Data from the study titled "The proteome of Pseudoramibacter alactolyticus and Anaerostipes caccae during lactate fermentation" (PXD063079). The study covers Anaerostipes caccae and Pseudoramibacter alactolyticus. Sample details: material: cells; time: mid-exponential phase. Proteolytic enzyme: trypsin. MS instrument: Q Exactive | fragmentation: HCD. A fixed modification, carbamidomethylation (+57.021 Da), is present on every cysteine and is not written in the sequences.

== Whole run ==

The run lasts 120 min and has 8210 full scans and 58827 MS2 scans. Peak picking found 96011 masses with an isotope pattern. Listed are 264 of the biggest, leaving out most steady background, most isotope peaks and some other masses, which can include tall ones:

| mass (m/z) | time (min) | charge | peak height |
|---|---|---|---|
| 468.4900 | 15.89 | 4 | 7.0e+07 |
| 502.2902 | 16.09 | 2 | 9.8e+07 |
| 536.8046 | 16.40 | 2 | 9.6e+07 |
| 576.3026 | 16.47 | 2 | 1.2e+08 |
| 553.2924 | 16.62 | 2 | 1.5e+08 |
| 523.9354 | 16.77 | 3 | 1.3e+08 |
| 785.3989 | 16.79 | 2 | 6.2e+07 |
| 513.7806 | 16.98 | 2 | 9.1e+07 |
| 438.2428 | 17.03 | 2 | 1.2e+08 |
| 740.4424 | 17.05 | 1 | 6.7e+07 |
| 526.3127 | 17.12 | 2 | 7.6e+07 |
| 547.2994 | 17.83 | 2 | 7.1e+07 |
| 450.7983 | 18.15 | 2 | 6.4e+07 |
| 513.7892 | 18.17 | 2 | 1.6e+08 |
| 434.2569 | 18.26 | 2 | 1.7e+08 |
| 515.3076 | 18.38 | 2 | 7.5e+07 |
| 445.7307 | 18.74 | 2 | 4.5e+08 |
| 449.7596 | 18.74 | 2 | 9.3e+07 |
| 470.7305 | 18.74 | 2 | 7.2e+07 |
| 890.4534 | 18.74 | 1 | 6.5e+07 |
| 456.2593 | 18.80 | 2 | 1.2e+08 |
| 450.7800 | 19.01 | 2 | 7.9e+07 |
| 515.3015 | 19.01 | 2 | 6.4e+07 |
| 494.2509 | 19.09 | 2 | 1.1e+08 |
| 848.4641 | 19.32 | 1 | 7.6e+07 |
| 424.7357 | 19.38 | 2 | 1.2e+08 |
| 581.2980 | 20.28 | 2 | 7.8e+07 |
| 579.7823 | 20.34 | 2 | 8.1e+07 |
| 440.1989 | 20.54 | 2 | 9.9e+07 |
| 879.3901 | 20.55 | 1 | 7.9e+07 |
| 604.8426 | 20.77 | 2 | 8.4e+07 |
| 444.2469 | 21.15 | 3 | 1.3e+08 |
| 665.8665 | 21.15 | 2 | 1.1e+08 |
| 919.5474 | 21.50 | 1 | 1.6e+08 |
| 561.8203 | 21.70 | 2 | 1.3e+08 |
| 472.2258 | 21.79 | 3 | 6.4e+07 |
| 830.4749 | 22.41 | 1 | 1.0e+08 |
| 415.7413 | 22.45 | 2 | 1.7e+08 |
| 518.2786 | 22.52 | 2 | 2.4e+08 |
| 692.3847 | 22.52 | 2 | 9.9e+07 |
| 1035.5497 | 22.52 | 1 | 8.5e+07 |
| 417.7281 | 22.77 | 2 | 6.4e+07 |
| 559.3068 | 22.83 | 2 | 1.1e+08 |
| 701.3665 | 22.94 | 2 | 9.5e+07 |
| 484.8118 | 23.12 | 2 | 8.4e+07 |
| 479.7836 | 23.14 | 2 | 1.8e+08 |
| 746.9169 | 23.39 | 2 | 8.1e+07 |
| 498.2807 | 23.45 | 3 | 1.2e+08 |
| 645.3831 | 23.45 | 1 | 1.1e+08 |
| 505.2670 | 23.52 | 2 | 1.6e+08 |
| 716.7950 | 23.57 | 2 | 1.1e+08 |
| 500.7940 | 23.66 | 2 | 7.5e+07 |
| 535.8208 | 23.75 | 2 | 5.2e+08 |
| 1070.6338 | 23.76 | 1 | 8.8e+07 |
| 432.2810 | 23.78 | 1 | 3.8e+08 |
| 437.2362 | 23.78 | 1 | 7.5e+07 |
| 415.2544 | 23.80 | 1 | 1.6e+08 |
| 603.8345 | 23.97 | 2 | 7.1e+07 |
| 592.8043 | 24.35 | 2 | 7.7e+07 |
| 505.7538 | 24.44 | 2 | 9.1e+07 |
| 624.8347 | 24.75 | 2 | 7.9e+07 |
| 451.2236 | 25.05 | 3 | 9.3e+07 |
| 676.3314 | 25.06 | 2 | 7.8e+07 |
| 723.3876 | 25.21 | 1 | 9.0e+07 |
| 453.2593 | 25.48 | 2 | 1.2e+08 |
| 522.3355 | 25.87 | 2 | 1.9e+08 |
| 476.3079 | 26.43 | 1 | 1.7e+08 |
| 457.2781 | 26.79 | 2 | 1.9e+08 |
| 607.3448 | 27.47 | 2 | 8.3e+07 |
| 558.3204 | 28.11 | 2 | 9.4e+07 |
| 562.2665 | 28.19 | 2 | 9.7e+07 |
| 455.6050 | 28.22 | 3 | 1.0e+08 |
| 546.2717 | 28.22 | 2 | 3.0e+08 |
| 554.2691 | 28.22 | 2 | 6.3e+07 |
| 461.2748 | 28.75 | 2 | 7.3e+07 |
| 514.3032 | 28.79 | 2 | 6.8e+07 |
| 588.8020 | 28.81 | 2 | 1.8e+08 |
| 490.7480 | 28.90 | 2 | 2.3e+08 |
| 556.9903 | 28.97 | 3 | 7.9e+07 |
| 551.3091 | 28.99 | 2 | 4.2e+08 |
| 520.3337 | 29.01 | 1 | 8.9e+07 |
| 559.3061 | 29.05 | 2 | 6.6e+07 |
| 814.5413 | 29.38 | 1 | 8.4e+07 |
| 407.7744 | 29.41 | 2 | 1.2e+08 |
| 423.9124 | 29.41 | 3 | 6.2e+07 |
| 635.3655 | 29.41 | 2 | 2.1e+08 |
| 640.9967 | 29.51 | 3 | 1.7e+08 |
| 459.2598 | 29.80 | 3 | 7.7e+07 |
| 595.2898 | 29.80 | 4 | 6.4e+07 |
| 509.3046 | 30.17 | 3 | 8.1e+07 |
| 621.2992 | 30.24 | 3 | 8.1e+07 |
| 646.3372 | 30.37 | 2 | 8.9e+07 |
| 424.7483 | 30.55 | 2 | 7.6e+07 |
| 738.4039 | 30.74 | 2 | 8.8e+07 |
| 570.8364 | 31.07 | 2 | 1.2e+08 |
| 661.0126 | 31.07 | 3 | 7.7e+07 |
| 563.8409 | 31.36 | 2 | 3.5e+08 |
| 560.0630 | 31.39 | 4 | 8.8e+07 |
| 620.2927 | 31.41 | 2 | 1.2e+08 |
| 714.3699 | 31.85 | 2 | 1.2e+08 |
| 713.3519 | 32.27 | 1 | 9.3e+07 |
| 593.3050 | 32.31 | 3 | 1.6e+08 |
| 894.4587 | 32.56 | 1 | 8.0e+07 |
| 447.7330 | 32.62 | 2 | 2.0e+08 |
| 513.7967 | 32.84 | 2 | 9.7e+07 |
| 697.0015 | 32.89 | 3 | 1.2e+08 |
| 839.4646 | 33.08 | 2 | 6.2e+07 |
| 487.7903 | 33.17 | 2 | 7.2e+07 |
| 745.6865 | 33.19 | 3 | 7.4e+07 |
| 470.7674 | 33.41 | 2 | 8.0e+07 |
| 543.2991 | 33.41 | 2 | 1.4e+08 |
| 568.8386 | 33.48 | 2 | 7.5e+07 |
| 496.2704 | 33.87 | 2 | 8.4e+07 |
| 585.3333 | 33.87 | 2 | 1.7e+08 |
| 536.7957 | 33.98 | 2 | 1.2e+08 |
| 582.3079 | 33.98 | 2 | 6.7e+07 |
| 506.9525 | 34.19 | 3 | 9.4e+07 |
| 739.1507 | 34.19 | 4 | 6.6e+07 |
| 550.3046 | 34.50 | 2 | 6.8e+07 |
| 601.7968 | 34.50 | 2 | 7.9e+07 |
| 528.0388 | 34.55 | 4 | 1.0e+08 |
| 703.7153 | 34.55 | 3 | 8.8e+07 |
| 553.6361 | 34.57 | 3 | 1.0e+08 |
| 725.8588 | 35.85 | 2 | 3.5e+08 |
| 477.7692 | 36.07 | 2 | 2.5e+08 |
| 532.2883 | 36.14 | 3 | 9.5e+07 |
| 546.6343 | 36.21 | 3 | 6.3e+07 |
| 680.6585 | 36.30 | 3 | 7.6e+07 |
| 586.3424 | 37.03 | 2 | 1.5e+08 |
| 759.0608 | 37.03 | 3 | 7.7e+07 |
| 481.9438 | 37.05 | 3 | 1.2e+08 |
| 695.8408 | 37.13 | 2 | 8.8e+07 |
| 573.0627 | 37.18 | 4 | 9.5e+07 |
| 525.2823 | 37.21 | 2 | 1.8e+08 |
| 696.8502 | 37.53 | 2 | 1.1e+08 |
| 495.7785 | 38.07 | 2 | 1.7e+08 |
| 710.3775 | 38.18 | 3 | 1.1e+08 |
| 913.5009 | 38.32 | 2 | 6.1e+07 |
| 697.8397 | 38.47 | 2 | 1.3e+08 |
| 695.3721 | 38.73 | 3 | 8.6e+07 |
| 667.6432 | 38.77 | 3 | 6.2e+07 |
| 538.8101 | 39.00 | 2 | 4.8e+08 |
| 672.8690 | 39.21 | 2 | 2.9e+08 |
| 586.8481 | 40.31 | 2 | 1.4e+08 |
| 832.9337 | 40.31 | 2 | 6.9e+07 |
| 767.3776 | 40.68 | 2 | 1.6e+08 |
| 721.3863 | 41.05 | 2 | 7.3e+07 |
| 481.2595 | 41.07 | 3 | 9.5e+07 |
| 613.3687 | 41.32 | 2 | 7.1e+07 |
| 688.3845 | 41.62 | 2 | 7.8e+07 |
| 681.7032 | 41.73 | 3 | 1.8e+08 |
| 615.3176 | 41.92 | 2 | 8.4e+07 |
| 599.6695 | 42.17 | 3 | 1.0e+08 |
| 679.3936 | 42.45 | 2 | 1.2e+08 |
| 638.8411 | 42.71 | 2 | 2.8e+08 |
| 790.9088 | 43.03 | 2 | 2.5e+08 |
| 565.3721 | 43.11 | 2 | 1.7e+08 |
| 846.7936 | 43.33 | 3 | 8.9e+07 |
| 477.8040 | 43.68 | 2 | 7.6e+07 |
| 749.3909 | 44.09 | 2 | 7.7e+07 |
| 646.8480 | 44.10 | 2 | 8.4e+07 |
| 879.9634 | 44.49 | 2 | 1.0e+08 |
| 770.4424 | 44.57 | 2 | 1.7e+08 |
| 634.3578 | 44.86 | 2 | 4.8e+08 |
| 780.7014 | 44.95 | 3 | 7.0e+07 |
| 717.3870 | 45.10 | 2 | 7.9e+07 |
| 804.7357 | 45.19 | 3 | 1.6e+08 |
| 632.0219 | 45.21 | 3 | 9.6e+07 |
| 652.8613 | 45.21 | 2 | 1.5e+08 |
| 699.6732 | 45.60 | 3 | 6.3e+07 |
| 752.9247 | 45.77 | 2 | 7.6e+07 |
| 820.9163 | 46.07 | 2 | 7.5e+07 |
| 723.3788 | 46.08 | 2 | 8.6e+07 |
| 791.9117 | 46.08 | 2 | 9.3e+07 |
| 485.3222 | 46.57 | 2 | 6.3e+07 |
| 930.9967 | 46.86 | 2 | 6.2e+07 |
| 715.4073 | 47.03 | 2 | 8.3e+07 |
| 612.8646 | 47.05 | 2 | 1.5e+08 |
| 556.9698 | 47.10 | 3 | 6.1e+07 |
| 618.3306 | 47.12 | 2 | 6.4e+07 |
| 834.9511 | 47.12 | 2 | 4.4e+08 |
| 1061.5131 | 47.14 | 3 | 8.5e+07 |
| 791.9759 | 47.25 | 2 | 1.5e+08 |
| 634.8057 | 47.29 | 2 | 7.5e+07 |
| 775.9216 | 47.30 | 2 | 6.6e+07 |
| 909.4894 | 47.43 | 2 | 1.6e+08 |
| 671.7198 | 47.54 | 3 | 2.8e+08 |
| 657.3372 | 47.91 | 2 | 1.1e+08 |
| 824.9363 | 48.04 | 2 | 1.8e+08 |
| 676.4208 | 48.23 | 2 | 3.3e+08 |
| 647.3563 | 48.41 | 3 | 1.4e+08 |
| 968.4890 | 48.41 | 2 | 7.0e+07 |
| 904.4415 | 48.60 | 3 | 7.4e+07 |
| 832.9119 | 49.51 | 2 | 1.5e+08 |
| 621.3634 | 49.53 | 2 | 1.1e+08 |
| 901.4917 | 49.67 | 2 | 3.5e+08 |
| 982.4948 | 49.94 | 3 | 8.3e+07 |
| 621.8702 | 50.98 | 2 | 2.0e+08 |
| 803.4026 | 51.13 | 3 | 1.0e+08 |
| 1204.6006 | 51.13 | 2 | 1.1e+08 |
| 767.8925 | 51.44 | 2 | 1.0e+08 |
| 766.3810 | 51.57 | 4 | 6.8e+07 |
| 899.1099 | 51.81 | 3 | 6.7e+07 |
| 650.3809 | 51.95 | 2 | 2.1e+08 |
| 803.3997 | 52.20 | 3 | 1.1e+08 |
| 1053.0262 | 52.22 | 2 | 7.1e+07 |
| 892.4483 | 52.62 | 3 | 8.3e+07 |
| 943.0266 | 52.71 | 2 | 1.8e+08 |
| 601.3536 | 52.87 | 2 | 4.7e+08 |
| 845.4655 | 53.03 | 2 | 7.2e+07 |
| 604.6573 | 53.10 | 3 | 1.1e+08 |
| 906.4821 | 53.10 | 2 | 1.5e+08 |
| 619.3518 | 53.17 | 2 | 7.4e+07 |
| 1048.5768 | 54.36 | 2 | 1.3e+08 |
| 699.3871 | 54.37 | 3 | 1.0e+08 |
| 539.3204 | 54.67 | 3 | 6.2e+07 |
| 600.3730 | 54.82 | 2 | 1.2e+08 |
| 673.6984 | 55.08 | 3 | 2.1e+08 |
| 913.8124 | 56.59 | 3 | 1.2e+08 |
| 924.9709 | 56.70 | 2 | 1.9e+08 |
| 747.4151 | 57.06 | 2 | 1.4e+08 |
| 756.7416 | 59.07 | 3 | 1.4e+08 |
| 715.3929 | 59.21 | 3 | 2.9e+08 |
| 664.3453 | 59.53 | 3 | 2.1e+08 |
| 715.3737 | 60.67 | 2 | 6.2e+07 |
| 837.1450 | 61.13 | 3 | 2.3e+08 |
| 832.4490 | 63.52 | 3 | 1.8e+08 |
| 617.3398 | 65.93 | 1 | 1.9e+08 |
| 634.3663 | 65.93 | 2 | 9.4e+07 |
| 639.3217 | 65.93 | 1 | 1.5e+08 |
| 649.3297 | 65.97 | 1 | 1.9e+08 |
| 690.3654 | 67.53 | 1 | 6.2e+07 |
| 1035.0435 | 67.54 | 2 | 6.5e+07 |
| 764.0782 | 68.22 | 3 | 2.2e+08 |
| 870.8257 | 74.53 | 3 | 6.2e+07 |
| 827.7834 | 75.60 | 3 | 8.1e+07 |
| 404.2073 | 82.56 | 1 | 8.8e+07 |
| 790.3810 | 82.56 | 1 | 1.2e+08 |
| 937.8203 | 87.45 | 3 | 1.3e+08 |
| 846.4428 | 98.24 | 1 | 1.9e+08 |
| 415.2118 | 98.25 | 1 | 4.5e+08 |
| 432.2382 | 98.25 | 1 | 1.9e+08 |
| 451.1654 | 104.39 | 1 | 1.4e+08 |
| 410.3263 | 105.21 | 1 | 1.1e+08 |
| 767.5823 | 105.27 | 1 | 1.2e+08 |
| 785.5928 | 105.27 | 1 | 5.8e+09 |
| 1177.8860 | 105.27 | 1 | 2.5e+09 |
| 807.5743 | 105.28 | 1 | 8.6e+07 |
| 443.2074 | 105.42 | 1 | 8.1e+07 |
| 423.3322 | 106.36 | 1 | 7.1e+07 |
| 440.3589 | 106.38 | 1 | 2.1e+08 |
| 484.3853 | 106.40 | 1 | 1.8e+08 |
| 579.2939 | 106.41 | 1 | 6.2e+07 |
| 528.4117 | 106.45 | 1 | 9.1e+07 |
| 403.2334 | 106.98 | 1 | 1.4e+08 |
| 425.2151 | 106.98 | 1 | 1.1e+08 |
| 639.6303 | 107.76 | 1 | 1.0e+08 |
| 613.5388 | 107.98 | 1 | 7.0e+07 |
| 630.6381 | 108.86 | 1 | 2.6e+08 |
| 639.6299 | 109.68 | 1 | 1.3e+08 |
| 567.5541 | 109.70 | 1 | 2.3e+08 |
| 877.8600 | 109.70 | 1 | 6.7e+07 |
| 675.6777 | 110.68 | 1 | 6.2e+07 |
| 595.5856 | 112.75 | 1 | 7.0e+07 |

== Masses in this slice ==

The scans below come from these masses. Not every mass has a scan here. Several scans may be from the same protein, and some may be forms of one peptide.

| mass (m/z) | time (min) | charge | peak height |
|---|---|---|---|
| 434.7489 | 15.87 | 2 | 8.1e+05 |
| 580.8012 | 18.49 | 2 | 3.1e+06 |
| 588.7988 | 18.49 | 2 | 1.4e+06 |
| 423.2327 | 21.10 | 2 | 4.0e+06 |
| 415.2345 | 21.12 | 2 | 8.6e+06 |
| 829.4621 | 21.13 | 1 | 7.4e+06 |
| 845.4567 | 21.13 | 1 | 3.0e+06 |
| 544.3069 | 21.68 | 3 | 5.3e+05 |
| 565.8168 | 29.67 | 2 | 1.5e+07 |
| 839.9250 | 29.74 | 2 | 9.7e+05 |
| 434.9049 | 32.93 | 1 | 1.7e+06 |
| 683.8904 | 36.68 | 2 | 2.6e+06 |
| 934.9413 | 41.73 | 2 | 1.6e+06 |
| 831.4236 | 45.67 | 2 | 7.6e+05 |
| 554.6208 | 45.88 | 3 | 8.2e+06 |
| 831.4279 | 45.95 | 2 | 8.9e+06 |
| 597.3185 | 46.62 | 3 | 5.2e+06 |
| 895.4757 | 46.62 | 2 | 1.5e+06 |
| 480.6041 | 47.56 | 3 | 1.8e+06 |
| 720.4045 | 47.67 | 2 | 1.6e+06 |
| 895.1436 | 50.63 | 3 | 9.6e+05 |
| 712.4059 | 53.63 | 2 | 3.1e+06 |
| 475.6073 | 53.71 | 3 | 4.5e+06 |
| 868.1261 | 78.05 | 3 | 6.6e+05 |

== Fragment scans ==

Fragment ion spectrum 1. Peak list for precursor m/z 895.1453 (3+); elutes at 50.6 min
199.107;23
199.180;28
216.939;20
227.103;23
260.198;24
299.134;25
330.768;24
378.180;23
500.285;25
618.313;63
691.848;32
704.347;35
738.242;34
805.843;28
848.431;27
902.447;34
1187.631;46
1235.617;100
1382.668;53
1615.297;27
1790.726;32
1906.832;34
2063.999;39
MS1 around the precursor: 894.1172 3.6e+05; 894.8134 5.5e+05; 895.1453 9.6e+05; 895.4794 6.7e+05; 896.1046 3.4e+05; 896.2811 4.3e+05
Marked peaks: [(1235.617, "y10"), (618.313, "y10 2+"), (1382.668, "y11"), (691.848, "y11 2+"), (1187.631, "b11")]
Peptide matches:
  GNYALGIKEQLIFPEIEYDKVDK via the M+1 peak 60%
Source protein: Large ribosomal subunit protein uL5 (rplE, B0MGU9, Anaerostipes caccae), if the peptide is right

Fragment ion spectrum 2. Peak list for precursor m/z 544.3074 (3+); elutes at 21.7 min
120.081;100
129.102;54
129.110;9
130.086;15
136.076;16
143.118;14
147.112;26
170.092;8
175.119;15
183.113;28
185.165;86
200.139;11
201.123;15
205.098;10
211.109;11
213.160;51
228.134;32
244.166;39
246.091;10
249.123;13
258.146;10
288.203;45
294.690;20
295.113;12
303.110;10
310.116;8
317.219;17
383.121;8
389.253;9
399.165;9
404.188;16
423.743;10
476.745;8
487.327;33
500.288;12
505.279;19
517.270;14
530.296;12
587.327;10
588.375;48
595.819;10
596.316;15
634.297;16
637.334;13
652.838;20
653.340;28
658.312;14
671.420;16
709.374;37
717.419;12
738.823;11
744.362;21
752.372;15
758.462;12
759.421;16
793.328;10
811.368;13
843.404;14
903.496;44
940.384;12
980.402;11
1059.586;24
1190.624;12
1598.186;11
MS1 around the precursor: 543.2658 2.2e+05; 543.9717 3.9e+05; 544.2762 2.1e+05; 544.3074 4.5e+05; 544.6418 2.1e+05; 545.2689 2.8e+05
Marked peaks: [(147.112, "y1"), (389.253, "y3"), (717.419, "y6"), (423.743, "y7 2+"), (903.496, "y8"), (1059.586, "y10"), (530.296, "y10 2+"), (1190.624, "y11"), (595.819, "y11 2+"), (652.838, "y12 2+"), (709.374, "y13 2+"), (213.160, "b2"), (129.102, "y1-H2O"), (130.086, "y1-NH3"), (500.288, "y4-H2O"), (185.165, "a2"), (596.316, "y11 2+ M+1"), (653.340, "y12 2+ M+1")]
Peptide matches:
  IVINMGVGEAKENKK via the M+1 peak 99%
Source protein: Large ribosomal subunit protein uL5 (rplE, B0MGU9, Anaerostipes caccae)

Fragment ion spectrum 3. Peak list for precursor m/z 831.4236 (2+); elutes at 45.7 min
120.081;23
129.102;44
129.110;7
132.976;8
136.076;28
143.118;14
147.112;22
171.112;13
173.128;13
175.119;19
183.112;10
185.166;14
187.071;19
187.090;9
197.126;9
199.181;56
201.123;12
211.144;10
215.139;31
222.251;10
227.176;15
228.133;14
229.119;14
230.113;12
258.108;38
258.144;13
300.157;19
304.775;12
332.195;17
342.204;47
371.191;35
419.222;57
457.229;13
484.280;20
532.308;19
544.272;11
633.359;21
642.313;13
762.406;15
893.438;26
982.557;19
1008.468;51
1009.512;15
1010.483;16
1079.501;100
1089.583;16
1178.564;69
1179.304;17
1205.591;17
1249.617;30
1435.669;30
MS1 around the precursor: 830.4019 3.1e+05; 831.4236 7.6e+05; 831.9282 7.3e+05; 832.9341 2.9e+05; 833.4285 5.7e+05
Marked peaks: [(147.112, "y1"), (332.195, "y3"), (419.222, "y4"), (532.308, "y5"), (633.359, "y6"), (762.406, "y7"), (893.438, "y8"), (1008.468, "y9"), (1079.501, "y10"), (1178.564, "y11"), (1249.617, "y12"), (1435.669, "y14"), (227.176, "b2"), (342.204, "b3"), (484.280, "b5"), (129.102, "y1-H2O"), (258.144, "y2-NH3"), (199.181, "a2"), (143.118, "AV-CO internal"), (171.112, "AV internal"), (173.128, "IS-CO internal"), (183.112, "IS-H2O internal"), (187.071, "DA internal"), (201.123, "IS internal"), (215.139, "TI internal"), (229.119, "LD internal"), (258.108, "DAA internal"), (300.157, "LDA internal"), (371.191, "LDAA internal")]
Peptide matches:
  LLDAAVADMETISGQK 99%
Source protein: Large ribosomal subunit protein uL5 (rplE, B0MGU9, Anaerostipes caccae)

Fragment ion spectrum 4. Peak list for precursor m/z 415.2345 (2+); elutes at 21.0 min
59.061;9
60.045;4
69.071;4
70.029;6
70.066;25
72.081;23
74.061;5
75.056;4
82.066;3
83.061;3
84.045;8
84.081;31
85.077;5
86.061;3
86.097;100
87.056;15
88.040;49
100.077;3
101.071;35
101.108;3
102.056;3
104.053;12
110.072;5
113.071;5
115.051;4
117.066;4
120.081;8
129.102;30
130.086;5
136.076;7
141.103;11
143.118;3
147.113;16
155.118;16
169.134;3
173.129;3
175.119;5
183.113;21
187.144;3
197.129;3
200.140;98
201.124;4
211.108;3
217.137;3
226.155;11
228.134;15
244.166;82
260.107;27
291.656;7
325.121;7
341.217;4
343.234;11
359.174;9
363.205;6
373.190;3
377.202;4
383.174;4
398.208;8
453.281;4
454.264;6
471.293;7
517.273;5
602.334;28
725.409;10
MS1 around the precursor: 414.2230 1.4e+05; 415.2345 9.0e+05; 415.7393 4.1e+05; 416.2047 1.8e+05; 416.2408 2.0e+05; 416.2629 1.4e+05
Marked peaks: [(147.113, "y1"), (244.166, "y2"), (343.234, "y3"), (471.293, "y4"), (602.334, "y5"), (228.134, "b2"), (359.174, "b3"), (129.102, "y1-H2O"), (130.086, "y1-NH3"), (226.155, "y2-H2O"), (453.281, "y4-H2O"), (454.264, "y4-NH3"), (211.108, "b2-NH3"), (87.056, "a1"), (200.140, "a2"), (169.134, "VP-CO internal"), (197.129, "VP internal"), (260.107, "MQ internal"), (373.190, "IMQ internal"), (70.066, "imm P"), (72.081, "imm V"), (84.045, "imm Q-NH3"), (84.081, "imm K-NH3"), (86.097, "imm L/I"), (101.071, "imm Q"), (101.108, "imm K"), (104.053, "imm M")]
Peptide matches:
  NIMQVPK 99%
Source protein: Large ribosomal subunit protein uL5 (rplE, B0MGU9, Anaerostipes caccae)

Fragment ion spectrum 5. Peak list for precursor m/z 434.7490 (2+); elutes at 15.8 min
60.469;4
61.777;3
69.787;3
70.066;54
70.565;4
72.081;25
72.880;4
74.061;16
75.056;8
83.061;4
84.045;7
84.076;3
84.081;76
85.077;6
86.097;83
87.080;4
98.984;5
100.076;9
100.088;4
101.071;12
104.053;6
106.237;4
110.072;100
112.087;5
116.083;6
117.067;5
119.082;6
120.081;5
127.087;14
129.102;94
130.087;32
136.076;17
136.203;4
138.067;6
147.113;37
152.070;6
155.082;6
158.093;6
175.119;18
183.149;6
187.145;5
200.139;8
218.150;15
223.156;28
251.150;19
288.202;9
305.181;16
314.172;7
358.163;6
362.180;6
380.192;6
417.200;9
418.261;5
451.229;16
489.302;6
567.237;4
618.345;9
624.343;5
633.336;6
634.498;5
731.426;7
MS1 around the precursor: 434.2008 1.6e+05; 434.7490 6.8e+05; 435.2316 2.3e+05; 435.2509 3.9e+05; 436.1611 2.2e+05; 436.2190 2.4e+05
Marked peaks: [(147.113, "y1"), (218.150, "y2"), (305.181, "y3"), (418.261, "y4"), (489.302, "y5"), (618.345, "y6"), (731.426, "y7"), (251.150, "b2"), (380.192, "b3"), (451.229, "b4"), (129.102, "y1-H2O"), (130.087, "y1-NH3"), (200.139, "y2-H2O"), (362.180, "b3-H2O"), (633.336, "b6-H2O"), (223.156, "a2"), (314.172, "LEA internal"), (84.045, "imm E-H2O"), (84.081, "imm K-NH3"), (86.097, "imm L/I"), (110.072, "imm H")]
Peptide matches:
  HLEAISAK 99%
Source protein: UDP-N-acetylglucosamine 1-carboxyvinyltransferase (murA, B0MHW6, Anaerostipes caccae)

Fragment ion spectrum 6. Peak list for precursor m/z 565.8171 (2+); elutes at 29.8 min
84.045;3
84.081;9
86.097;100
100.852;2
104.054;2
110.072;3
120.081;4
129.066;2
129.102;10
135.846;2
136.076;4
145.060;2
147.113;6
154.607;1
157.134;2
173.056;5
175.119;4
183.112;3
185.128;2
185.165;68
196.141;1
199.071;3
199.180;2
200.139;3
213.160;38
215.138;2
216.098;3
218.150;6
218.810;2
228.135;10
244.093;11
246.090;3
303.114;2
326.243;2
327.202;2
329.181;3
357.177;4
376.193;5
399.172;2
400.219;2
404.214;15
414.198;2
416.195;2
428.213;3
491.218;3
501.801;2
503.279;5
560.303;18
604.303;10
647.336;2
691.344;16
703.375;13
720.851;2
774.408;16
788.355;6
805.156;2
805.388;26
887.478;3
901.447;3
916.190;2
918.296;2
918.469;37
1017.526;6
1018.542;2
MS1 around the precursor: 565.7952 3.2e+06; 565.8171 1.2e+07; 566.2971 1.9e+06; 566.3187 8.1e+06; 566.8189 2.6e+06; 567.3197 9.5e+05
Marked peaks: [(147.113, "y1"), (218.150, "y2"), (404.214, "y4"), (503.279, "y5"), (560.303, "y6"), (691.344, "y7"), (805.388, "y8"), (918.469, "y9"), (213.160, "b2"), (326.243, "b3"), (129.102, "y1-H2O"), (200.139, "y2-H2O"), (329.181, "y3-H2O"), (788.355, "y8-NH3"), (901.447, "y9-NH3"), (185.165, "a2"), (228.135, "IN internal"), (246.090, "NM internal"), (303.114, "NMG internal"), (327.202, "VIN internal"), (357.177, "VGEA internal"), (416.195, "INMG internal"), (84.045, "imm E-H2O"), (84.081, "imm K-NH3"), (86.097, "imm L/I"), (104.054, "imm M")]
Peptide matches:
  IVINMGVGEAK 99%
Source protein: Large ribosomal subunit protein uL5 (rplE, B0MGU9, Anaerostipes caccae)

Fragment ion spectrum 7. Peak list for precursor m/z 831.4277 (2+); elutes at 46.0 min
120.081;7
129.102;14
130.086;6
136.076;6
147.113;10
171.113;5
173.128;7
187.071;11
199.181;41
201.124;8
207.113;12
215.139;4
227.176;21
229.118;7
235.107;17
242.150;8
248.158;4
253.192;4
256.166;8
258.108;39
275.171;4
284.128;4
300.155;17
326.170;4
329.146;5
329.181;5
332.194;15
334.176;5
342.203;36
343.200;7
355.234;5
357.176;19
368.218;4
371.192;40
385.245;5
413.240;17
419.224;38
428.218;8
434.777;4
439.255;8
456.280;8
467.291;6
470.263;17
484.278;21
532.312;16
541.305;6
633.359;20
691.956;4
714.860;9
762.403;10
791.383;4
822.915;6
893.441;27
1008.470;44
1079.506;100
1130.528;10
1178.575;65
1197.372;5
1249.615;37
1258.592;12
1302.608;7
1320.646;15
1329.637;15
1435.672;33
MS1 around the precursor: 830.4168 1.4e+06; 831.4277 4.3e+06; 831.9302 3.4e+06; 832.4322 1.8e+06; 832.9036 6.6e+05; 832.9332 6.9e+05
Same precursor as scan 3 and at about the same time. The peaks in common include that scan's y6, y7, y8, y9, y10, y11, y12 and y14.
Marked peaks: [(147.113, "y1"), (275.171, "y2"), (332.194, "y3"), (419.224, "y4"), (532.312, "y5"), (633.359, "y6"), (762.403, "y7"), (893.441, "y8"), (1008.470, "y9"), (1079.506, "y10"), (1178.575, "y11"), (1249.615, "y12"), (1320.646, "y13"), (1435.672, "y14"), (227.176, "b2"), (342.203, "b3"), (413.240, "b4"), (484.278, "b5"), (1130.528, "b11"), (129.102, "y1-H2O"), (130.086, "y1-NH3"), (199.181, "a2"), (385.245, "a4"), (456.280, "a5"), (822.915, "p-NH3 2+"), (171.113, "AV internal"), (173.128, "IS-CO internal"), (187.071, "DA internal"), (201.124, "IS internal"), (215.139, "TI internal"), (229.118, "LD internal"), (242.150, "AAV internal"), (258.108, "DAA internal"), (300.155, "LDA internal"), (357.176, "DAAV internal"), (371.192, "LDAA internal")]
Peptide matches:
  LLDAAVADMETISGQK 99%
Source protein: Large ribosomal subunit protein uL5 (rplE, B0MGU9, Anaerostipes caccae)

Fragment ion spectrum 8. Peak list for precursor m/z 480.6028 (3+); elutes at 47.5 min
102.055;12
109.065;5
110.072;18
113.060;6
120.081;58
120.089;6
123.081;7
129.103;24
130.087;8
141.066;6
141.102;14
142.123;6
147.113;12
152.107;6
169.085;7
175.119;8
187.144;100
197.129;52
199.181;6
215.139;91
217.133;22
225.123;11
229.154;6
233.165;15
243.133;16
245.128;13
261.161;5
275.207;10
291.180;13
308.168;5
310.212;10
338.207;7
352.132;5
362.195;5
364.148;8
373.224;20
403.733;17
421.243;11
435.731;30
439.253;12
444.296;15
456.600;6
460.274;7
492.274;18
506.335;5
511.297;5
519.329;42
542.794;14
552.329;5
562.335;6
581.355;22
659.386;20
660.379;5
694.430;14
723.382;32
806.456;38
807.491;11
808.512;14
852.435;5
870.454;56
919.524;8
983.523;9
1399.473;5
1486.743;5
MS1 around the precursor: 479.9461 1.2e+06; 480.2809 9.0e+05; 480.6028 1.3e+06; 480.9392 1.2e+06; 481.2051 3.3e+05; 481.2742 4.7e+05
Marked peaks: [(147.113, "y1"), (275.207, "y2"), (519.329, "y4"), (723.382, "y6"), (362.195, "y6 2+"), (870.454, "y7"), (435.731, "y7 2+"), (983.523, "y8"), (492.274, "y8 2+"), (542.794, "y9 2+"), (243.133, "b2"), (129.103, "y1-H2O"), (130.087, "y1-NH3"), (659.386, "y6-CH4SO"), (806.456, "y7-CH4SO"), (403.733, "y7-CH4SO 2+"), (460.274, "y8-CH4SO 2+"), (225.123, "b2-H2O"), (338.207, "b3-H2O"), (439.253, "b4-H2O"), (552.329, "b5-H2O"), (102.055, "a1"), (215.139, "a2"), (217.133, "PF-CO internal"), (233.165, "LF-CO internal"), (245.128, "PF internal"), (261.161, "LF internal"), (352.132, "FGM[Oxidation] internal"), (373.224, "PFK internal"), (120.081, "imm F")]
Peptide matches:
  ELLTLFGM[Oxidation]PFKK 99%
Source protein: Large ribosomal subunit protein uL5 (rplE, B0MGU9, Anaerostipes caccae)

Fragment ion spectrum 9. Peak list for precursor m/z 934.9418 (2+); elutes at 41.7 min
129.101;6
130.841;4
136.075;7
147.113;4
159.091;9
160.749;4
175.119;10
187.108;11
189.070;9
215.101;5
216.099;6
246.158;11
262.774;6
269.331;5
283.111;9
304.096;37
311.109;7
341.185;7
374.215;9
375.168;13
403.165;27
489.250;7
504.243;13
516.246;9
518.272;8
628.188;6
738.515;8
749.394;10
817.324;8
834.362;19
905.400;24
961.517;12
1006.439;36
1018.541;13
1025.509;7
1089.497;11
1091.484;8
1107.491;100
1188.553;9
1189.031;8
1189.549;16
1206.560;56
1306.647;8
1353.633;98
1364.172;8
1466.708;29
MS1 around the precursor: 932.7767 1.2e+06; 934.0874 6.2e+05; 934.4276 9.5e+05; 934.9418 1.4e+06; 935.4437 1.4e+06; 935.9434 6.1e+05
Marked peaks: [(175.119, "y1"), (246.158, "y2"), (504.243, "y4"), (834.362, "y7"), (905.400, "y8"), (1006.439, "y9"), (1107.491, "y10"), (1206.560, "y11"), (1353.633, "y12"), (1466.708, "y13"), (189.070, "b2"), (304.096, "b3"), (403.165, "b4"), (516.246, "b5"), (817.324, "y7-NH3"), (1089.497, "y10-H2O"), (1188.553, "y11-H2O"), (1189.549, "y11-NH3"), (375.168, "a4"), (187.108, "DV-CO internal"), (215.101, "DV internal"), (216.099, "NT internal")]
Peptide matches:
  GMDVIFVTTANTDEEAR 99%
Source protein: Large ribosomal subunit protein uL5 (rplE, B0MGU9, Anaerostipes caccae)

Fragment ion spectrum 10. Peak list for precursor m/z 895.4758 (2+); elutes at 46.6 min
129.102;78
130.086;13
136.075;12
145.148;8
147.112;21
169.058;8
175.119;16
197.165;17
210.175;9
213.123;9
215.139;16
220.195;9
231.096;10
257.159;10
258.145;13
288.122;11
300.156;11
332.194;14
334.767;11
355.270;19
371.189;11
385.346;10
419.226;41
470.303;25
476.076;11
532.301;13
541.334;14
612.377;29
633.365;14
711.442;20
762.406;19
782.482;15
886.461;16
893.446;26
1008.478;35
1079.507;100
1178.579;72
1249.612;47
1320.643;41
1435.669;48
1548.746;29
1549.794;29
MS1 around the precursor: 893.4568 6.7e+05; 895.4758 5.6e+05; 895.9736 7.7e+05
Relative to scan 7, the neutral mass is about 128.10 Da heavier. Recurring here: that scan's y7, y8, y9, y10, y11, y12, y13 and y14. Shifted by that mass: that scan's b2 to 355.270 (b3 here), b3 to 470.303 (b4 here), b4 to 541.334 (b5 here), b5 to 612.377 (b6 here).
Marked peaks: [(147.112, "y1"), (332.194, "y3"), (419.226, "y4"), (532.301, "y5"), (633.365, "y6"), (762.406, "y7"), (893.446, "y8"), (1008.478, "y9"), (1079.507, "y10"), (1178.579, "y11"), (1249.612, "y12"), (1320.643, "y13"), (1435.669, "y14"), (1548.746, "y15"), (355.270, "b3"), (470.303, "b4"), (541.334, "b5"), (612.377, "b6"), (711.442, "b7"), (782.482, "b8"), (129.102, "y1-H2O"), (130.086, "y1-NH3"), (258.145, "y2-NH3"), (886.461, "p-H2O 2+"), (215.139, "TI internal"), (300.156, "LDA internal")]
Peptide matches:
  KLLDAAVADMETISGQK 99%
Source protein: Large ribosomal subunit protein uL5 (rplE, B0MGU9, Anaerostipes caccae)

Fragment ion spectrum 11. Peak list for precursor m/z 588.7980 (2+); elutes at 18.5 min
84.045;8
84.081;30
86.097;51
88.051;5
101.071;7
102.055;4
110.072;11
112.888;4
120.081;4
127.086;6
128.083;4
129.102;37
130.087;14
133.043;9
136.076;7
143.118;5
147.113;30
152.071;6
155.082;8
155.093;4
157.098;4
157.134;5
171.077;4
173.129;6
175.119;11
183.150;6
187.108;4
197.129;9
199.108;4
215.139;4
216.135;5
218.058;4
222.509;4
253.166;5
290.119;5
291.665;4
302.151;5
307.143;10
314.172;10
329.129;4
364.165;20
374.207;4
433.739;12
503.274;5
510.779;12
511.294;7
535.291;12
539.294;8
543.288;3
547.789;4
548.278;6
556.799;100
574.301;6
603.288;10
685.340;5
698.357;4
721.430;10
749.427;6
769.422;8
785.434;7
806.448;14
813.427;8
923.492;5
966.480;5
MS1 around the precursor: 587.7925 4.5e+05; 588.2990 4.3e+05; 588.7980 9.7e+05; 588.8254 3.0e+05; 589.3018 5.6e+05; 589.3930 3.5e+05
Marked peaks: [(147.113, "y1"), (307.143, "y2"), (364.165, "y3"), (574.301, "y5"), (603.288, "b5"), (302.151, "b5 2+"), (813.427, "b7"), (129.102, "y1-H2O"), (130.087, "y1-NH3"), (290.119, "y2-NH3"), (253.166, "b2-NH3"), (539.294, "b5-CH4SO"), (749.427, "b7-CH4SO"), (806.448, "b8-CH4SO"), (966.480, "b9-CH4SO"), (785.434, "a7"), (556.799, "p-CH4SO 2+"), (84.045, "imm E-H2O"), (84.081, "imm K-NH3"), (86.097, "imm L/I"), (102.055, "imm E"), (133.043, "imm C(cam)")]
Peptide matches:
  LREGM[Oxidation]PIGCK 90%
Source protein: Large ribosomal subunit protein uL5 (rplE, B0MGU9, Anaerostipes caccae)

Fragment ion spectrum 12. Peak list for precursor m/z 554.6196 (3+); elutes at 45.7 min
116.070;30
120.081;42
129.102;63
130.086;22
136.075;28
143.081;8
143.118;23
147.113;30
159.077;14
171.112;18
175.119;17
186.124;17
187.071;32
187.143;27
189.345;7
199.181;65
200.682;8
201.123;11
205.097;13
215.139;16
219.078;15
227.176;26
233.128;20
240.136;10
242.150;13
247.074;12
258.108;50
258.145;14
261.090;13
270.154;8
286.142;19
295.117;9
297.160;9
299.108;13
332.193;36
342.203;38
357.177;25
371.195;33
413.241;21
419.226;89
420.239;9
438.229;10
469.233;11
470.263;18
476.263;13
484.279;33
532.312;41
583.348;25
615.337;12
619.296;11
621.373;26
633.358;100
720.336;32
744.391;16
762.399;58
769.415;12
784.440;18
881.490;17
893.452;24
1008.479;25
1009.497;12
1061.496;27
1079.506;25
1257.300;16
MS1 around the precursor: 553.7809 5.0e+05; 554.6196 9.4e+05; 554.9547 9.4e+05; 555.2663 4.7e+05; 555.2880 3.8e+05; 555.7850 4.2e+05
The same neutral mass as scan 7, at another charge and at about the same time. The peaks in common include that scan's y3, y4, y5, y6, y7, y8, y9 and y10.
Marked peaks: [(147.113, "y1"), (332.193, "y3"), (419.226, "y4"), (532.312, "y5"), (633.358, "y6"), (762.399, "y7"), (893.452, "y8"), (1008.479, "y9"), (1079.506, "y10"), (227.176, "b2"), (342.203, "b3"), (413.241, "b4"), (484.279, "b5"), (583.348, "b6"), (769.415, "b8"), (129.102, "y1-H2O"), (130.086, "y1-NH3"), (258.145, "y2-NH3"), (744.391, "y7-H2O"), (1061.496, "y10-H2O"), (199.181, "a2"), (143.081, "AA internal"), (143.118, "AV-CO internal"), (159.077, "DA-CO internal"), (171.112, "AV internal"), (187.071, "DA internal"), (187.143, "TI-CO internal"), (201.123, "IS internal"), (215.139, "TI internal"), (219.078, "DM-CO internal"), (242.150, "AAV internal"), (247.074, "DM internal"), (258.108, "DAA internal"), (261.090, "ME internal"), (286.142, "VAD internal"), (357.177, "DAAV internal"), (371.195, "LDAA internal")]
Peptide matches:
  LLDAAVADMETISGQK 99%
Source protein: Large ribosomal subunit protein uL5 (rplE, B0MGU9, Anaerostipes caccae)

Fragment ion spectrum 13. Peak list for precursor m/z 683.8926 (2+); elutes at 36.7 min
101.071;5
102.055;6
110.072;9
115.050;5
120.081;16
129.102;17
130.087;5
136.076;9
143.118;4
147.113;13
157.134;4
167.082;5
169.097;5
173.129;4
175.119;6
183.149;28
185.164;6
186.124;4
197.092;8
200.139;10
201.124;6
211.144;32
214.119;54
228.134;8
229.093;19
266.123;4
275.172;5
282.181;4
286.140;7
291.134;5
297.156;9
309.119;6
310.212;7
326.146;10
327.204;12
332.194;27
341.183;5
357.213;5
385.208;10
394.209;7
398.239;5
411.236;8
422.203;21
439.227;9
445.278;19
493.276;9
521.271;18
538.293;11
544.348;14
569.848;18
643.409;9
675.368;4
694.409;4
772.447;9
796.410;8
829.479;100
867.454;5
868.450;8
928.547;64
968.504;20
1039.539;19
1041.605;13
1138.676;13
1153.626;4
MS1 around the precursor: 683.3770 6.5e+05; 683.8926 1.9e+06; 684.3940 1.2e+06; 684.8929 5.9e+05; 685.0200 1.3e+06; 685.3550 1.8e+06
Marked peaks: [(147.113, "y1"), (275.172, "y3"), (332.194, "y4"), (445.278, "y5"), (544.348, "y6"), (643.409, "y7"), (772.447, "y8"), (829.479, "y9"), (928.547, "y10"), (1138.676, "y12"), (569.848, "y12 2+"), (115.050, "b2"), (229.093, "b3"), (326.146, "b4"), (439.227, "b5"), (538.293, "b6"), (129.102, "y1-H2O"), (130.087, "y1-NH3"), (200.139, "y2-H2O"), (201.124, "y2-NH3"), (309.119, "b4-NH3"), (422.203, "b5-NH3"), (521.271, "b6-NH3"), (411.236, "a5"), (675.368, "p-NH3 2+"), (183.149, "PL-CO internal"), (211.144, "PL internal"), (228.134, "IGG internal"), (286.140, "VGE internal"), (310.212, "PLV internal"), (385.208, "VGEV internal"), (102.055, "imm E")]
Peptide matches:
  GGNPLVGEVVIGGAK 99%
Source protein: UDP-N-acetylglucosamine 1-carboxyvinyltransferase (murA, B0MHW6, Anaerostipes caccae)
Another precursor seems to contribute: VNIATASFNSLTK (2+), giving b2 214.119, b3 327.204, b4 398.239, y8 867.454, y9 968.504, y10 1039.539

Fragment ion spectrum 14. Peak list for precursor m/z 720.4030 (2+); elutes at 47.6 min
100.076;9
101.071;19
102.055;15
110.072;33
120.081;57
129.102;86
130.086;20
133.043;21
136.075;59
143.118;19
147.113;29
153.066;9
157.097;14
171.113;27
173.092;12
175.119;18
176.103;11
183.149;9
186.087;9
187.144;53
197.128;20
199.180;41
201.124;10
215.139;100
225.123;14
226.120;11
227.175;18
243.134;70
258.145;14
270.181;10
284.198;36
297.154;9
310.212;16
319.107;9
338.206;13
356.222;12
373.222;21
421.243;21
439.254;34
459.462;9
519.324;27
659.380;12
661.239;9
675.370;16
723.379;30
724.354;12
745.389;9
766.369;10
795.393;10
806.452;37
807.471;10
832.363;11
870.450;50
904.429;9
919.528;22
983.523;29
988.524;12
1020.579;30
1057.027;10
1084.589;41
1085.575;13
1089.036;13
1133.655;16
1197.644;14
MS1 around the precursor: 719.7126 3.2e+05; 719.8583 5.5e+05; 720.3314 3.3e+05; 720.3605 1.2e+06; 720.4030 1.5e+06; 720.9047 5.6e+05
The same neutral mass as scan 8, at another charge and at about the same time. Recurring here: scan 8's b2, y1, y4, y6, y7 and y8.
Marked peaks: [(147.113, "y1"), (519.324, "y4"), (723.379, "y6"), (870.450, "y7"), (983.523, "y8"), (1084.589, "y9"), (243.134, "b2"), (356.222, "b3"), (129.102, "y1-H2O"), (130.086, "y1-NH3"), (806.452, "y7-CH4SO"), (1020.579, "y9-CH4SO"), (225.123, "b2-H2O"), (338.206, "b3-H2O"), (439.254, "b4-H2O"), (102.055, "a1"), (215.139, "a2"), (373.222, "PFK internal"), (120.081, "imm F")]
Peptide matches:
  ELLTLFGM[Oxidation]PFKK 99%
Source protein: Large ribosomal subunit protein uL5 (rplE, B0MGU9, Anaerostipes caccae)

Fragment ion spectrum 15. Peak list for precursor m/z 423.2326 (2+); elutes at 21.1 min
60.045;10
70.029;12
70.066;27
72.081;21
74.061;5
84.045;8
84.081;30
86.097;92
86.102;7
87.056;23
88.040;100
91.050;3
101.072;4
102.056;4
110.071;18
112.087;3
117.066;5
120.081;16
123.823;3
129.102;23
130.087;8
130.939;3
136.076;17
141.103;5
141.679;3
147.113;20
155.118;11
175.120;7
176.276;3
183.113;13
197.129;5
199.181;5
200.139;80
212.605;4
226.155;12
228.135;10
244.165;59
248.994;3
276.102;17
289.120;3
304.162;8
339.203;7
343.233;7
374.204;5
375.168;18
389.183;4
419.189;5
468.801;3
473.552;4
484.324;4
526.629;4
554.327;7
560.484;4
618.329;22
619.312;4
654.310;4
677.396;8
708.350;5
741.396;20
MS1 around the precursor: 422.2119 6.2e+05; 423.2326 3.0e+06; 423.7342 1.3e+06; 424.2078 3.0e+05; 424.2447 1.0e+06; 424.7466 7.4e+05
Relative to scan 4, this peptide measures about 16.00 Da heavier. The peaks in common include scan 4's b2, y1, y2 and y3. Shifted by that mass: that scan's b3 to 375.168, y5 to 618.329.
Marked peaks: [(147.113, "y1"), (244.165, "y2"), (343.233, "y3"), (618.329, "y5"), (228.135, "b2"), (375.168, "b3"), (129.102, "y1-H2O"), (130.087, "y1-NH3"), (226.155, "y2-H2O"), (554.327, "y5-CH4SO"), (87.056, "a1"), (200.139, "a2"), (197.129, "VP internal"), (276.102, "M[Oxidation]Q internal"), (389.183, "IM[Oxidation]Q internal"), (70.066, "imm P"), (72.081, "imm V"), (84.045, "imm Q-NH3"), (84.081, "imm K-NH3"), (86.097, "imm L/I"), (101.072, "imm Q")]
Peptide matches:
  NIM[Oxidation]QVPK 98%
Source protein: Large ribosomal subunit protein uL5 (rplE, B0MGU9, Anaerostipes caccae)

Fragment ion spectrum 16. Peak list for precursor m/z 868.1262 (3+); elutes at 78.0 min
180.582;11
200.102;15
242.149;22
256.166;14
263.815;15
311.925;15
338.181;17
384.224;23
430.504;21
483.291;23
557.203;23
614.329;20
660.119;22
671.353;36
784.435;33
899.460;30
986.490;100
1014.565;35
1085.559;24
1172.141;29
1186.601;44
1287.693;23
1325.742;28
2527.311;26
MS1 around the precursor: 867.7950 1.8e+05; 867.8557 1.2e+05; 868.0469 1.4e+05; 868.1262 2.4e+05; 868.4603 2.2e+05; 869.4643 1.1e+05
Marked peaks: [(338.181, "y2"), (614.329, "y4"), (671.353, "y5"), (784.435, "y6"), (899.460, "y7"), (986.490, "y8"), (1085.559, "y9"), (1186.601, "y10"), (200.102, "b3"), (384.224, "b5"), (483.291, "b6"), (242.149, "IAG internal"), (256.166, "AAL internal")]
Peptide matches:
  AGAALVIAGLAADGYTTVSDIGYIYR via the M+1 peak 90%
Source protein: UDP-N-acetylglucosamine 1-carboxyvinyltransferase (murA, B0MHW6, Anaerostipes caccae)

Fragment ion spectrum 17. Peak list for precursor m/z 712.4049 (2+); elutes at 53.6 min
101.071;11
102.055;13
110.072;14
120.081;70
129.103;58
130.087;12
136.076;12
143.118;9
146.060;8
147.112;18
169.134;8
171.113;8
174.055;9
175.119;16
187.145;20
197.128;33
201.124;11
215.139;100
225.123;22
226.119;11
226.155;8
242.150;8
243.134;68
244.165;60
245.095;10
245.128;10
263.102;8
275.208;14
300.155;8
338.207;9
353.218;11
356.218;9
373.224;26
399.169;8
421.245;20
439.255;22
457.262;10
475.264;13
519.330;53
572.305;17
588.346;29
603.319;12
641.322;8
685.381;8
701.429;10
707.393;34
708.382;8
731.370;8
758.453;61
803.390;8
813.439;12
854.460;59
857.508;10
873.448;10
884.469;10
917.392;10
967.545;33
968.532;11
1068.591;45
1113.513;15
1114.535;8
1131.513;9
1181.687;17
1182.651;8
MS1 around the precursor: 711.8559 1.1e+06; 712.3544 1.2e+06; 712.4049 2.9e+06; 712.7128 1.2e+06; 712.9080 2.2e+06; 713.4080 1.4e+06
Relative to scan 8, this peptide measures about 15.99 Da lighter. Recurring here: that scan's b2, y1, y2 and y4. Moved by the same mass: scan 8's y6 to 707.393, y7 to 854.460, y8 to 967.545.
Marked peaks: [(147.112, "y1"), (275.208, "y2"), (519.330, "y4"), (707.393, "y6"), (854.460, "y7"), (967.545, "y8"), (1068.591, "y9"), (1181.687, "y10"), (243.134, "b2"), (356.218, "b3"), (457.262, "b4"), (129.103, "y1-H2O"), (130.087, "y1-NH3"), (225.123, "b2-H2O"), (338.207, "b3-H2O"), (439.255, "b4-H2O"), (102.055, "a1"), (215.139, "a2"), (245.128, "PF internal"), (373.224, "PFK internal"), (120.081, "imm F")]
Peptide matches:
  ELLTLFGMPFKK 99%
Source protein: Large ribosomal subunit protein uL5 (rplE, B0MGU9, Anaerostipes caccae)

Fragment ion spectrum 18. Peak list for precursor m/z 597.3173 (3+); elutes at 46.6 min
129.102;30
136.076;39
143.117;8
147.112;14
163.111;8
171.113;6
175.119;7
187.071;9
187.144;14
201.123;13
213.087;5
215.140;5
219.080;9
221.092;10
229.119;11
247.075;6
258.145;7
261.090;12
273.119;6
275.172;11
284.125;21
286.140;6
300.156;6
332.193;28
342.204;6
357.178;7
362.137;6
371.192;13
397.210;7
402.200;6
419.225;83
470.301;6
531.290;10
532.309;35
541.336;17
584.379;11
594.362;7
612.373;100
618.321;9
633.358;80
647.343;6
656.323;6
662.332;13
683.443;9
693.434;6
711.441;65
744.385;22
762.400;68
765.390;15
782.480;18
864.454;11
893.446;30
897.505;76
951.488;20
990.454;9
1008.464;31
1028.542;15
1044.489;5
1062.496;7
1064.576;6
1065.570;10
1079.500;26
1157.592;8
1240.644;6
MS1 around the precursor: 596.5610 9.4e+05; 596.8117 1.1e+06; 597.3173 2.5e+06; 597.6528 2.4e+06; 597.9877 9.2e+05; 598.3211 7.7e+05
Same neutral mass as scan 10, at another charge and at about the same time. Shared peaks include scan 10's y3, y4, y5, y6, y7, y8, y9 and y10.
Marked peaks: [(147.112, "y1"), (275.172, "y2"), (332.193, "y3"), (419.225, "y4"), (532.309, "y5"), (633.358, "y6"), (762.400, "y7"), (893.446, "y8"), (1008.464, "y9"), (1079.500, "y10"), (470.301, "b4"), (541.336, "b5"), (612.373, "b6"), (711.441, "b7"), (782.480, "b8"), (897.505, "b9"), (1028.542, "b10"), (1157.592, "b11"), (129.102, "y1-H2O"), (258.145, "y2-NH3"), (402.200, "y4-NH3"), (744.385, "y7-H2O"), (990.454, "y9-H2O"), (594.362, "b6-H2O"), (693.434, "b7-H2O"), (584.379, "a6"), (683.443, "a7"), (143.117, "AV-CO internal"), (171.113, "AV internal"), (187.071, "DA internal"), (187.144, "TI-CO internal"), (201.123, "IS internal"), (215.140, "TI internal"), (219.080, "DM-CO internal"), (229.119, "LD internal"), (247.075, "DM internal"), (261.090, "ME internal"), (273.119, "SGQ internal"), (286.140, "VAD internal"), (300.156, "LDA internal"), (342.204, "LLD internal"), (357.178, "DAAV internal"), (362.137, "MET internal"), (371.192, "LDAA internal")]
Peptide matches:
  KLLDAAVADMETISGQK 99%
Source protein: Large ribosomal subunit protein uL5 (rplE, B0MGU9, Anaerostipes caccae)

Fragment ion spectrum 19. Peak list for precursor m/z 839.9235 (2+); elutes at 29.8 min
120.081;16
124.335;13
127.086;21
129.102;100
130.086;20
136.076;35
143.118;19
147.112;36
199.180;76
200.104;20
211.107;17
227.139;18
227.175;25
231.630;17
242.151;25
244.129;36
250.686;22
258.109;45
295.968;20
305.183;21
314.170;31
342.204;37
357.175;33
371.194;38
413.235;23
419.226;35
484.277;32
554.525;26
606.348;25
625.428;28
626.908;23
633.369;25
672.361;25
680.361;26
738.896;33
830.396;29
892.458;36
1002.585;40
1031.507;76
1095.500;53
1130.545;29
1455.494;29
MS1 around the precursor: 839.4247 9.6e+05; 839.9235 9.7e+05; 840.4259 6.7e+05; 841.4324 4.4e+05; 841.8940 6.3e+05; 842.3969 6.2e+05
Marked peaks: [(147.112, "y1"), (419.226, "y4"), (633.369, "y6"), (1095.500, "y10"), (227.175, "b2"), (342.204, "b3"), (413.235, "b4"), (484.277, "b5"), (129.102, "y1-H2O"), (130.086, "y1-NH3"), (1031.507, "y10-CH4SO"), (199.180, "a2"), (242.151, "AAV internal"), (258.109, "DAA internal"), (357.175, "DAAV internal"), (371.194, "LDAA internal")]
Peptide matches:
  LLDAAVADM[Oxidation]ETISGQK via the M+1 peak 99%
Source protein: Large ribosomal subunit protein uL5 (rplE, B0MGU9, Anaerostipes caccae)

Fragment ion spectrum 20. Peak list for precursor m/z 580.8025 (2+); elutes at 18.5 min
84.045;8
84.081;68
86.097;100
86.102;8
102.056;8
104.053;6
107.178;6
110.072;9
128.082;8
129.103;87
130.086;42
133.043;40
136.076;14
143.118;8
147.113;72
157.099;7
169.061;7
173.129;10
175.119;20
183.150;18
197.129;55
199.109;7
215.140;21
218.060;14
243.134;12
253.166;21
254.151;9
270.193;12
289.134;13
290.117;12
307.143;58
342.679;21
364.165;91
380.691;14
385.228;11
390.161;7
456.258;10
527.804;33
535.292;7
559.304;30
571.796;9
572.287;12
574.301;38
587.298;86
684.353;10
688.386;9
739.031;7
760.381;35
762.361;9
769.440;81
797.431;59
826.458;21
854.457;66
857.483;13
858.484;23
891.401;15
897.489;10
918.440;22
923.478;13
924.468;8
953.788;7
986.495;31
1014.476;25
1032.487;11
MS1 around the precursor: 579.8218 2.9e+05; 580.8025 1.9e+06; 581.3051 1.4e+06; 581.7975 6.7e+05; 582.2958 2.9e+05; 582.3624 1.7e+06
Compared with scan 11, this peptide measures about 15.99 Da lighter. Shared peaks include scan 11's y1, y2, y3 and y5. Shifted by that mass: scan 11's b5 to 587.298, b7 to 797.431.
Marked peaks: [(147.113, "y1"), (307.143, "y2"), (364.165, "y3"), (574.301, "y5"), (762.361, "y7"), (891.401, "y8"), (270.193, "b2"), (456.258, "b4"), (587.298, "b5"), (684.353, "b6"), (342.679, "b6 2+"), (797.431, "b7"), (854.457, "b8"), (1014.476, "b9"), (129.103, "y1-H2O"), (130.086, "y1-NH3"), (289.134, "y2-H2O"), (290.117, "y2-NH3"), (253.166, "b2-NH3"), (559.304, "a5"), (769.440, "a7"), (826.458, "a8"), (986.495, "a9"), (571.796, "p-H2O 2+"), (572.287, "p-NH3 2+"), (218.060, "GC internal"), (84.045, "imm E-H2O"), (84.081, "imm K-NH3"), (86.097, "imm L/I"), (102.056, "imm E"), (104.053, "imm M"), (133.043, "imm C(cam)")]
Peptide matches:
  LREGMPIGCK 99%
Source protein: Large ribosomal subunit protein uL5 (rplE, B0MGU9, Anaerostipes caccae)

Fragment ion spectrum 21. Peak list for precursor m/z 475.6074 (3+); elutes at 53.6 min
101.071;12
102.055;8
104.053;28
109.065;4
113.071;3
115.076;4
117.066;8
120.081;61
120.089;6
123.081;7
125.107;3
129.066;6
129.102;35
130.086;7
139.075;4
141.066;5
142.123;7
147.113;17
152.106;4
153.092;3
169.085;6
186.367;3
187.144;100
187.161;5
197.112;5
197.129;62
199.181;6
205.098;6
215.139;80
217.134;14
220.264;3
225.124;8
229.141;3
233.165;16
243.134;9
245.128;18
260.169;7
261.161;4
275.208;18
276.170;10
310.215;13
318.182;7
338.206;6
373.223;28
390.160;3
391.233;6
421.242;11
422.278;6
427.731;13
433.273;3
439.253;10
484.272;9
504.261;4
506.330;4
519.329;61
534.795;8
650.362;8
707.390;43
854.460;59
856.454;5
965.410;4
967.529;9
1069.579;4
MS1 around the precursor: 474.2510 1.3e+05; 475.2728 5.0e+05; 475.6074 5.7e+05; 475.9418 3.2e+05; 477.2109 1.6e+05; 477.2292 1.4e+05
Marked peaks: [(147.113, "y1"), (275.208, "y2"), (422.278, "y3"), (519.329, "y4"), (260.169, "y4 2+"), (650.362, "y5"), (707.390, "y6"), (854.460, "y7"), (427.731, "y7 2+"), (967.529, "y8"), (484.272, "y8 2+"), (534.795, "y9 2+"), (243.134, "b2"), (129.102, "y1-H2O"), (130.086, "y1-NH3"), (225.124, "b2-H2O"), (338.206, "b3-H2O"), (439.253, "b4-H2O"), (102.055, "a1"), (215.139, "a2"), (205.098, "FG internal"), (217.134, "PF-CO internal"), (233.165, "LF-CO internal"), (245.128, "PF internal"), (261.161, "LF internal"), (276.170, "FK internal"), (318.182, "LFG internal"), (373.223, "PFK internal"), (504.261, "MPFK internal"), (104.053, "imm M"), (120.081, "imm F")]
Peptide matches:
  ELLTLFGMPFKK via the M+1 peak 99%
Source protein: Large ribosomal subunit protein uL5 (rplE, B0MGU9, Anaerostipes caccae)

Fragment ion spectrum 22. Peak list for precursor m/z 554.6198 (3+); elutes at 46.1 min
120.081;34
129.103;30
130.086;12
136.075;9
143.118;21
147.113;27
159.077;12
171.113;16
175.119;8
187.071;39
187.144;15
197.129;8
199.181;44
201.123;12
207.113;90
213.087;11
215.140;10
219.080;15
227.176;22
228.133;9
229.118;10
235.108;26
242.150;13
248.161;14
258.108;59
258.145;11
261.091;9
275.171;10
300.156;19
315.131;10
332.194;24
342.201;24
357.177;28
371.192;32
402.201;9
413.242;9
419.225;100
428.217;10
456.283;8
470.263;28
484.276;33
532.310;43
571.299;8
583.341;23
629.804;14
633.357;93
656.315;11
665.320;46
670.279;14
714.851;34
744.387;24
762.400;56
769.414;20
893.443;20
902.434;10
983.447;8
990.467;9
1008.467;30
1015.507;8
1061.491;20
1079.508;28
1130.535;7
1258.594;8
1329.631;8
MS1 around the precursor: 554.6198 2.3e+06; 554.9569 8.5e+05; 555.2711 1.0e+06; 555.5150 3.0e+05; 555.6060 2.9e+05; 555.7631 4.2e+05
The same precursor as scan 12 and at about the same time. The peaks in common include that scan's y3, y4, y5, y6, y7, y8, y9 and y10.
Marked peaks: [(147.113, "y1"), (275.171, "y2"), (332.194, "y3"), (419.225, "y4"), (532.310, "y5"), (633.357, "y6"), (762.400, "y7"), (893.443, "y8"), (1008.467, "y9"), (1079.508, "y10"), (227.176, "b2"), (342.201, "b3"), (413.242, "b4"), (484.276, "b5"), (583.341, "b6"), (769.414, "b8"), (1130.535, "b11"), (129.103, "y1-H2O"), (130.086, "y1-NH3"), (258.145, "y2-NH3"), (402.201, "y4-NH3"), (744.387, "y7-H2O"), (990.467, "y9-H2O"), (1061.491, "y10-H2O"), (199.181, "a2"), (456.283, "a5"), (143.118, "AV-CO internal"), (159.077, "DA-CO internal"), (171.113, "AV internal"), (187.071, "DA internal"), (187.144, "TI-CO internal"), (197.129, "TI-H2O internal"), (201.123, "IS internal"), (215.140, "TI internal"), (229.118, "LD internal"), (242.150, "AAV internal"), (258.108, "DAA internal"), (261.091, "ME internal"), (300.156, "LDA internal"), (357.177, "DAAV internal"), (371.192, "LDAA internal")]
Peptide matches:
  LLDAAVADMETISGQK 99%
Source protein: Large ribosomal subunit protein uL5 (rplE, B0MGU9, Anaerostipes caccae)

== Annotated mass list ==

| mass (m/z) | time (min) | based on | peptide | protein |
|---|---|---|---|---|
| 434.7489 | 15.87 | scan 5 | HLEAISAK | murA |
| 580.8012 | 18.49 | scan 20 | LREGMPIGCK | rplE |
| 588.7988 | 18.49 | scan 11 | LREGM[Oxidation]PIGCK | rplE |
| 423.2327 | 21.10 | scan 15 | NIM[Oxidation]QVPK | rplE |
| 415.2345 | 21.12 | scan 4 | NIMQVPK | rplE |
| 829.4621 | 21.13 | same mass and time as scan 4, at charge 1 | NIMQVPK | rplE |
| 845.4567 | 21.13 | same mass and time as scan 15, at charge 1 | NIM[Oxidation]QVPK | rplE |
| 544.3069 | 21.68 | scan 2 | IVINMGVGEAKENKK via the M+1 peak | rplE |
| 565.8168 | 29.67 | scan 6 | IVINMGVGEAK | rplE |
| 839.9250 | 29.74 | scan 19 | LLDAAVADM[Oxidation]ETISGQK via the M+1 peak | rplE |
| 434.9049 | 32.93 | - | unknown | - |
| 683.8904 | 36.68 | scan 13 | GGNPLVGEVVIGGAK | murA |
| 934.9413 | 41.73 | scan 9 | GMDVIFVTTANTDEEAR | rplE |
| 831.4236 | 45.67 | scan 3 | LLDAAVADMETISGQK | rplE |
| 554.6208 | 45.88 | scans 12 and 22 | LLDAAVADMETISGQK | rplE |
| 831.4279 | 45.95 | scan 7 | LLDAAVADMETISGQK | rplE |
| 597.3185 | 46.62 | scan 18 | KLLDAAVADMETISGQK | rplE |
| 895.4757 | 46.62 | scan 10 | KLLDAAVADMETISGQK | rplE |
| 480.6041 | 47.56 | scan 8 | ELLTLFGM[Oxidation]PFKK | rplE |
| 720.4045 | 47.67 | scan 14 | ELLTLFGM[Oxidation]PFKK | rplE |
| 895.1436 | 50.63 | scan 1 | GNYALGIKEQLIFPEIEYDKVDK via the M+1 peak (uncertain) | rplE, if the peptide is right |
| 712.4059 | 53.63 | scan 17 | ELLTLFGMPFKK | rplE |
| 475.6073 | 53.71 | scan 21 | ELLTLFGMPFKK via the M+1 peak | rplE |
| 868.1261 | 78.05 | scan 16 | AGAALVIAGLAADGYTTVSDIGYIYR via the M+1 peak | murA |

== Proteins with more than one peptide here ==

- Scans 2, 3, 4, 6, 7, 8, 9, 10, 11, 12, 14, 15, 17, 18, 19, 20, 21 and 22: 8 peptides of Large ribosomal subunit protein uL5 (rplE, B0MGU9, Anaerostipes caccae). These scans cover residues 12-18, 22-52, 67-76 and 139-167 of its 167 residues. Scan 1 may belong here too.
- Scans 5, 13 and 16: 3 peptides of UDP-N-acetylglucosamine 1-carboxyvinyltransferase (murA, B0MHW6, Anaerostipes caccae). These scans cover residues 9-23, 261-268 and 374-399 of its 432 residues.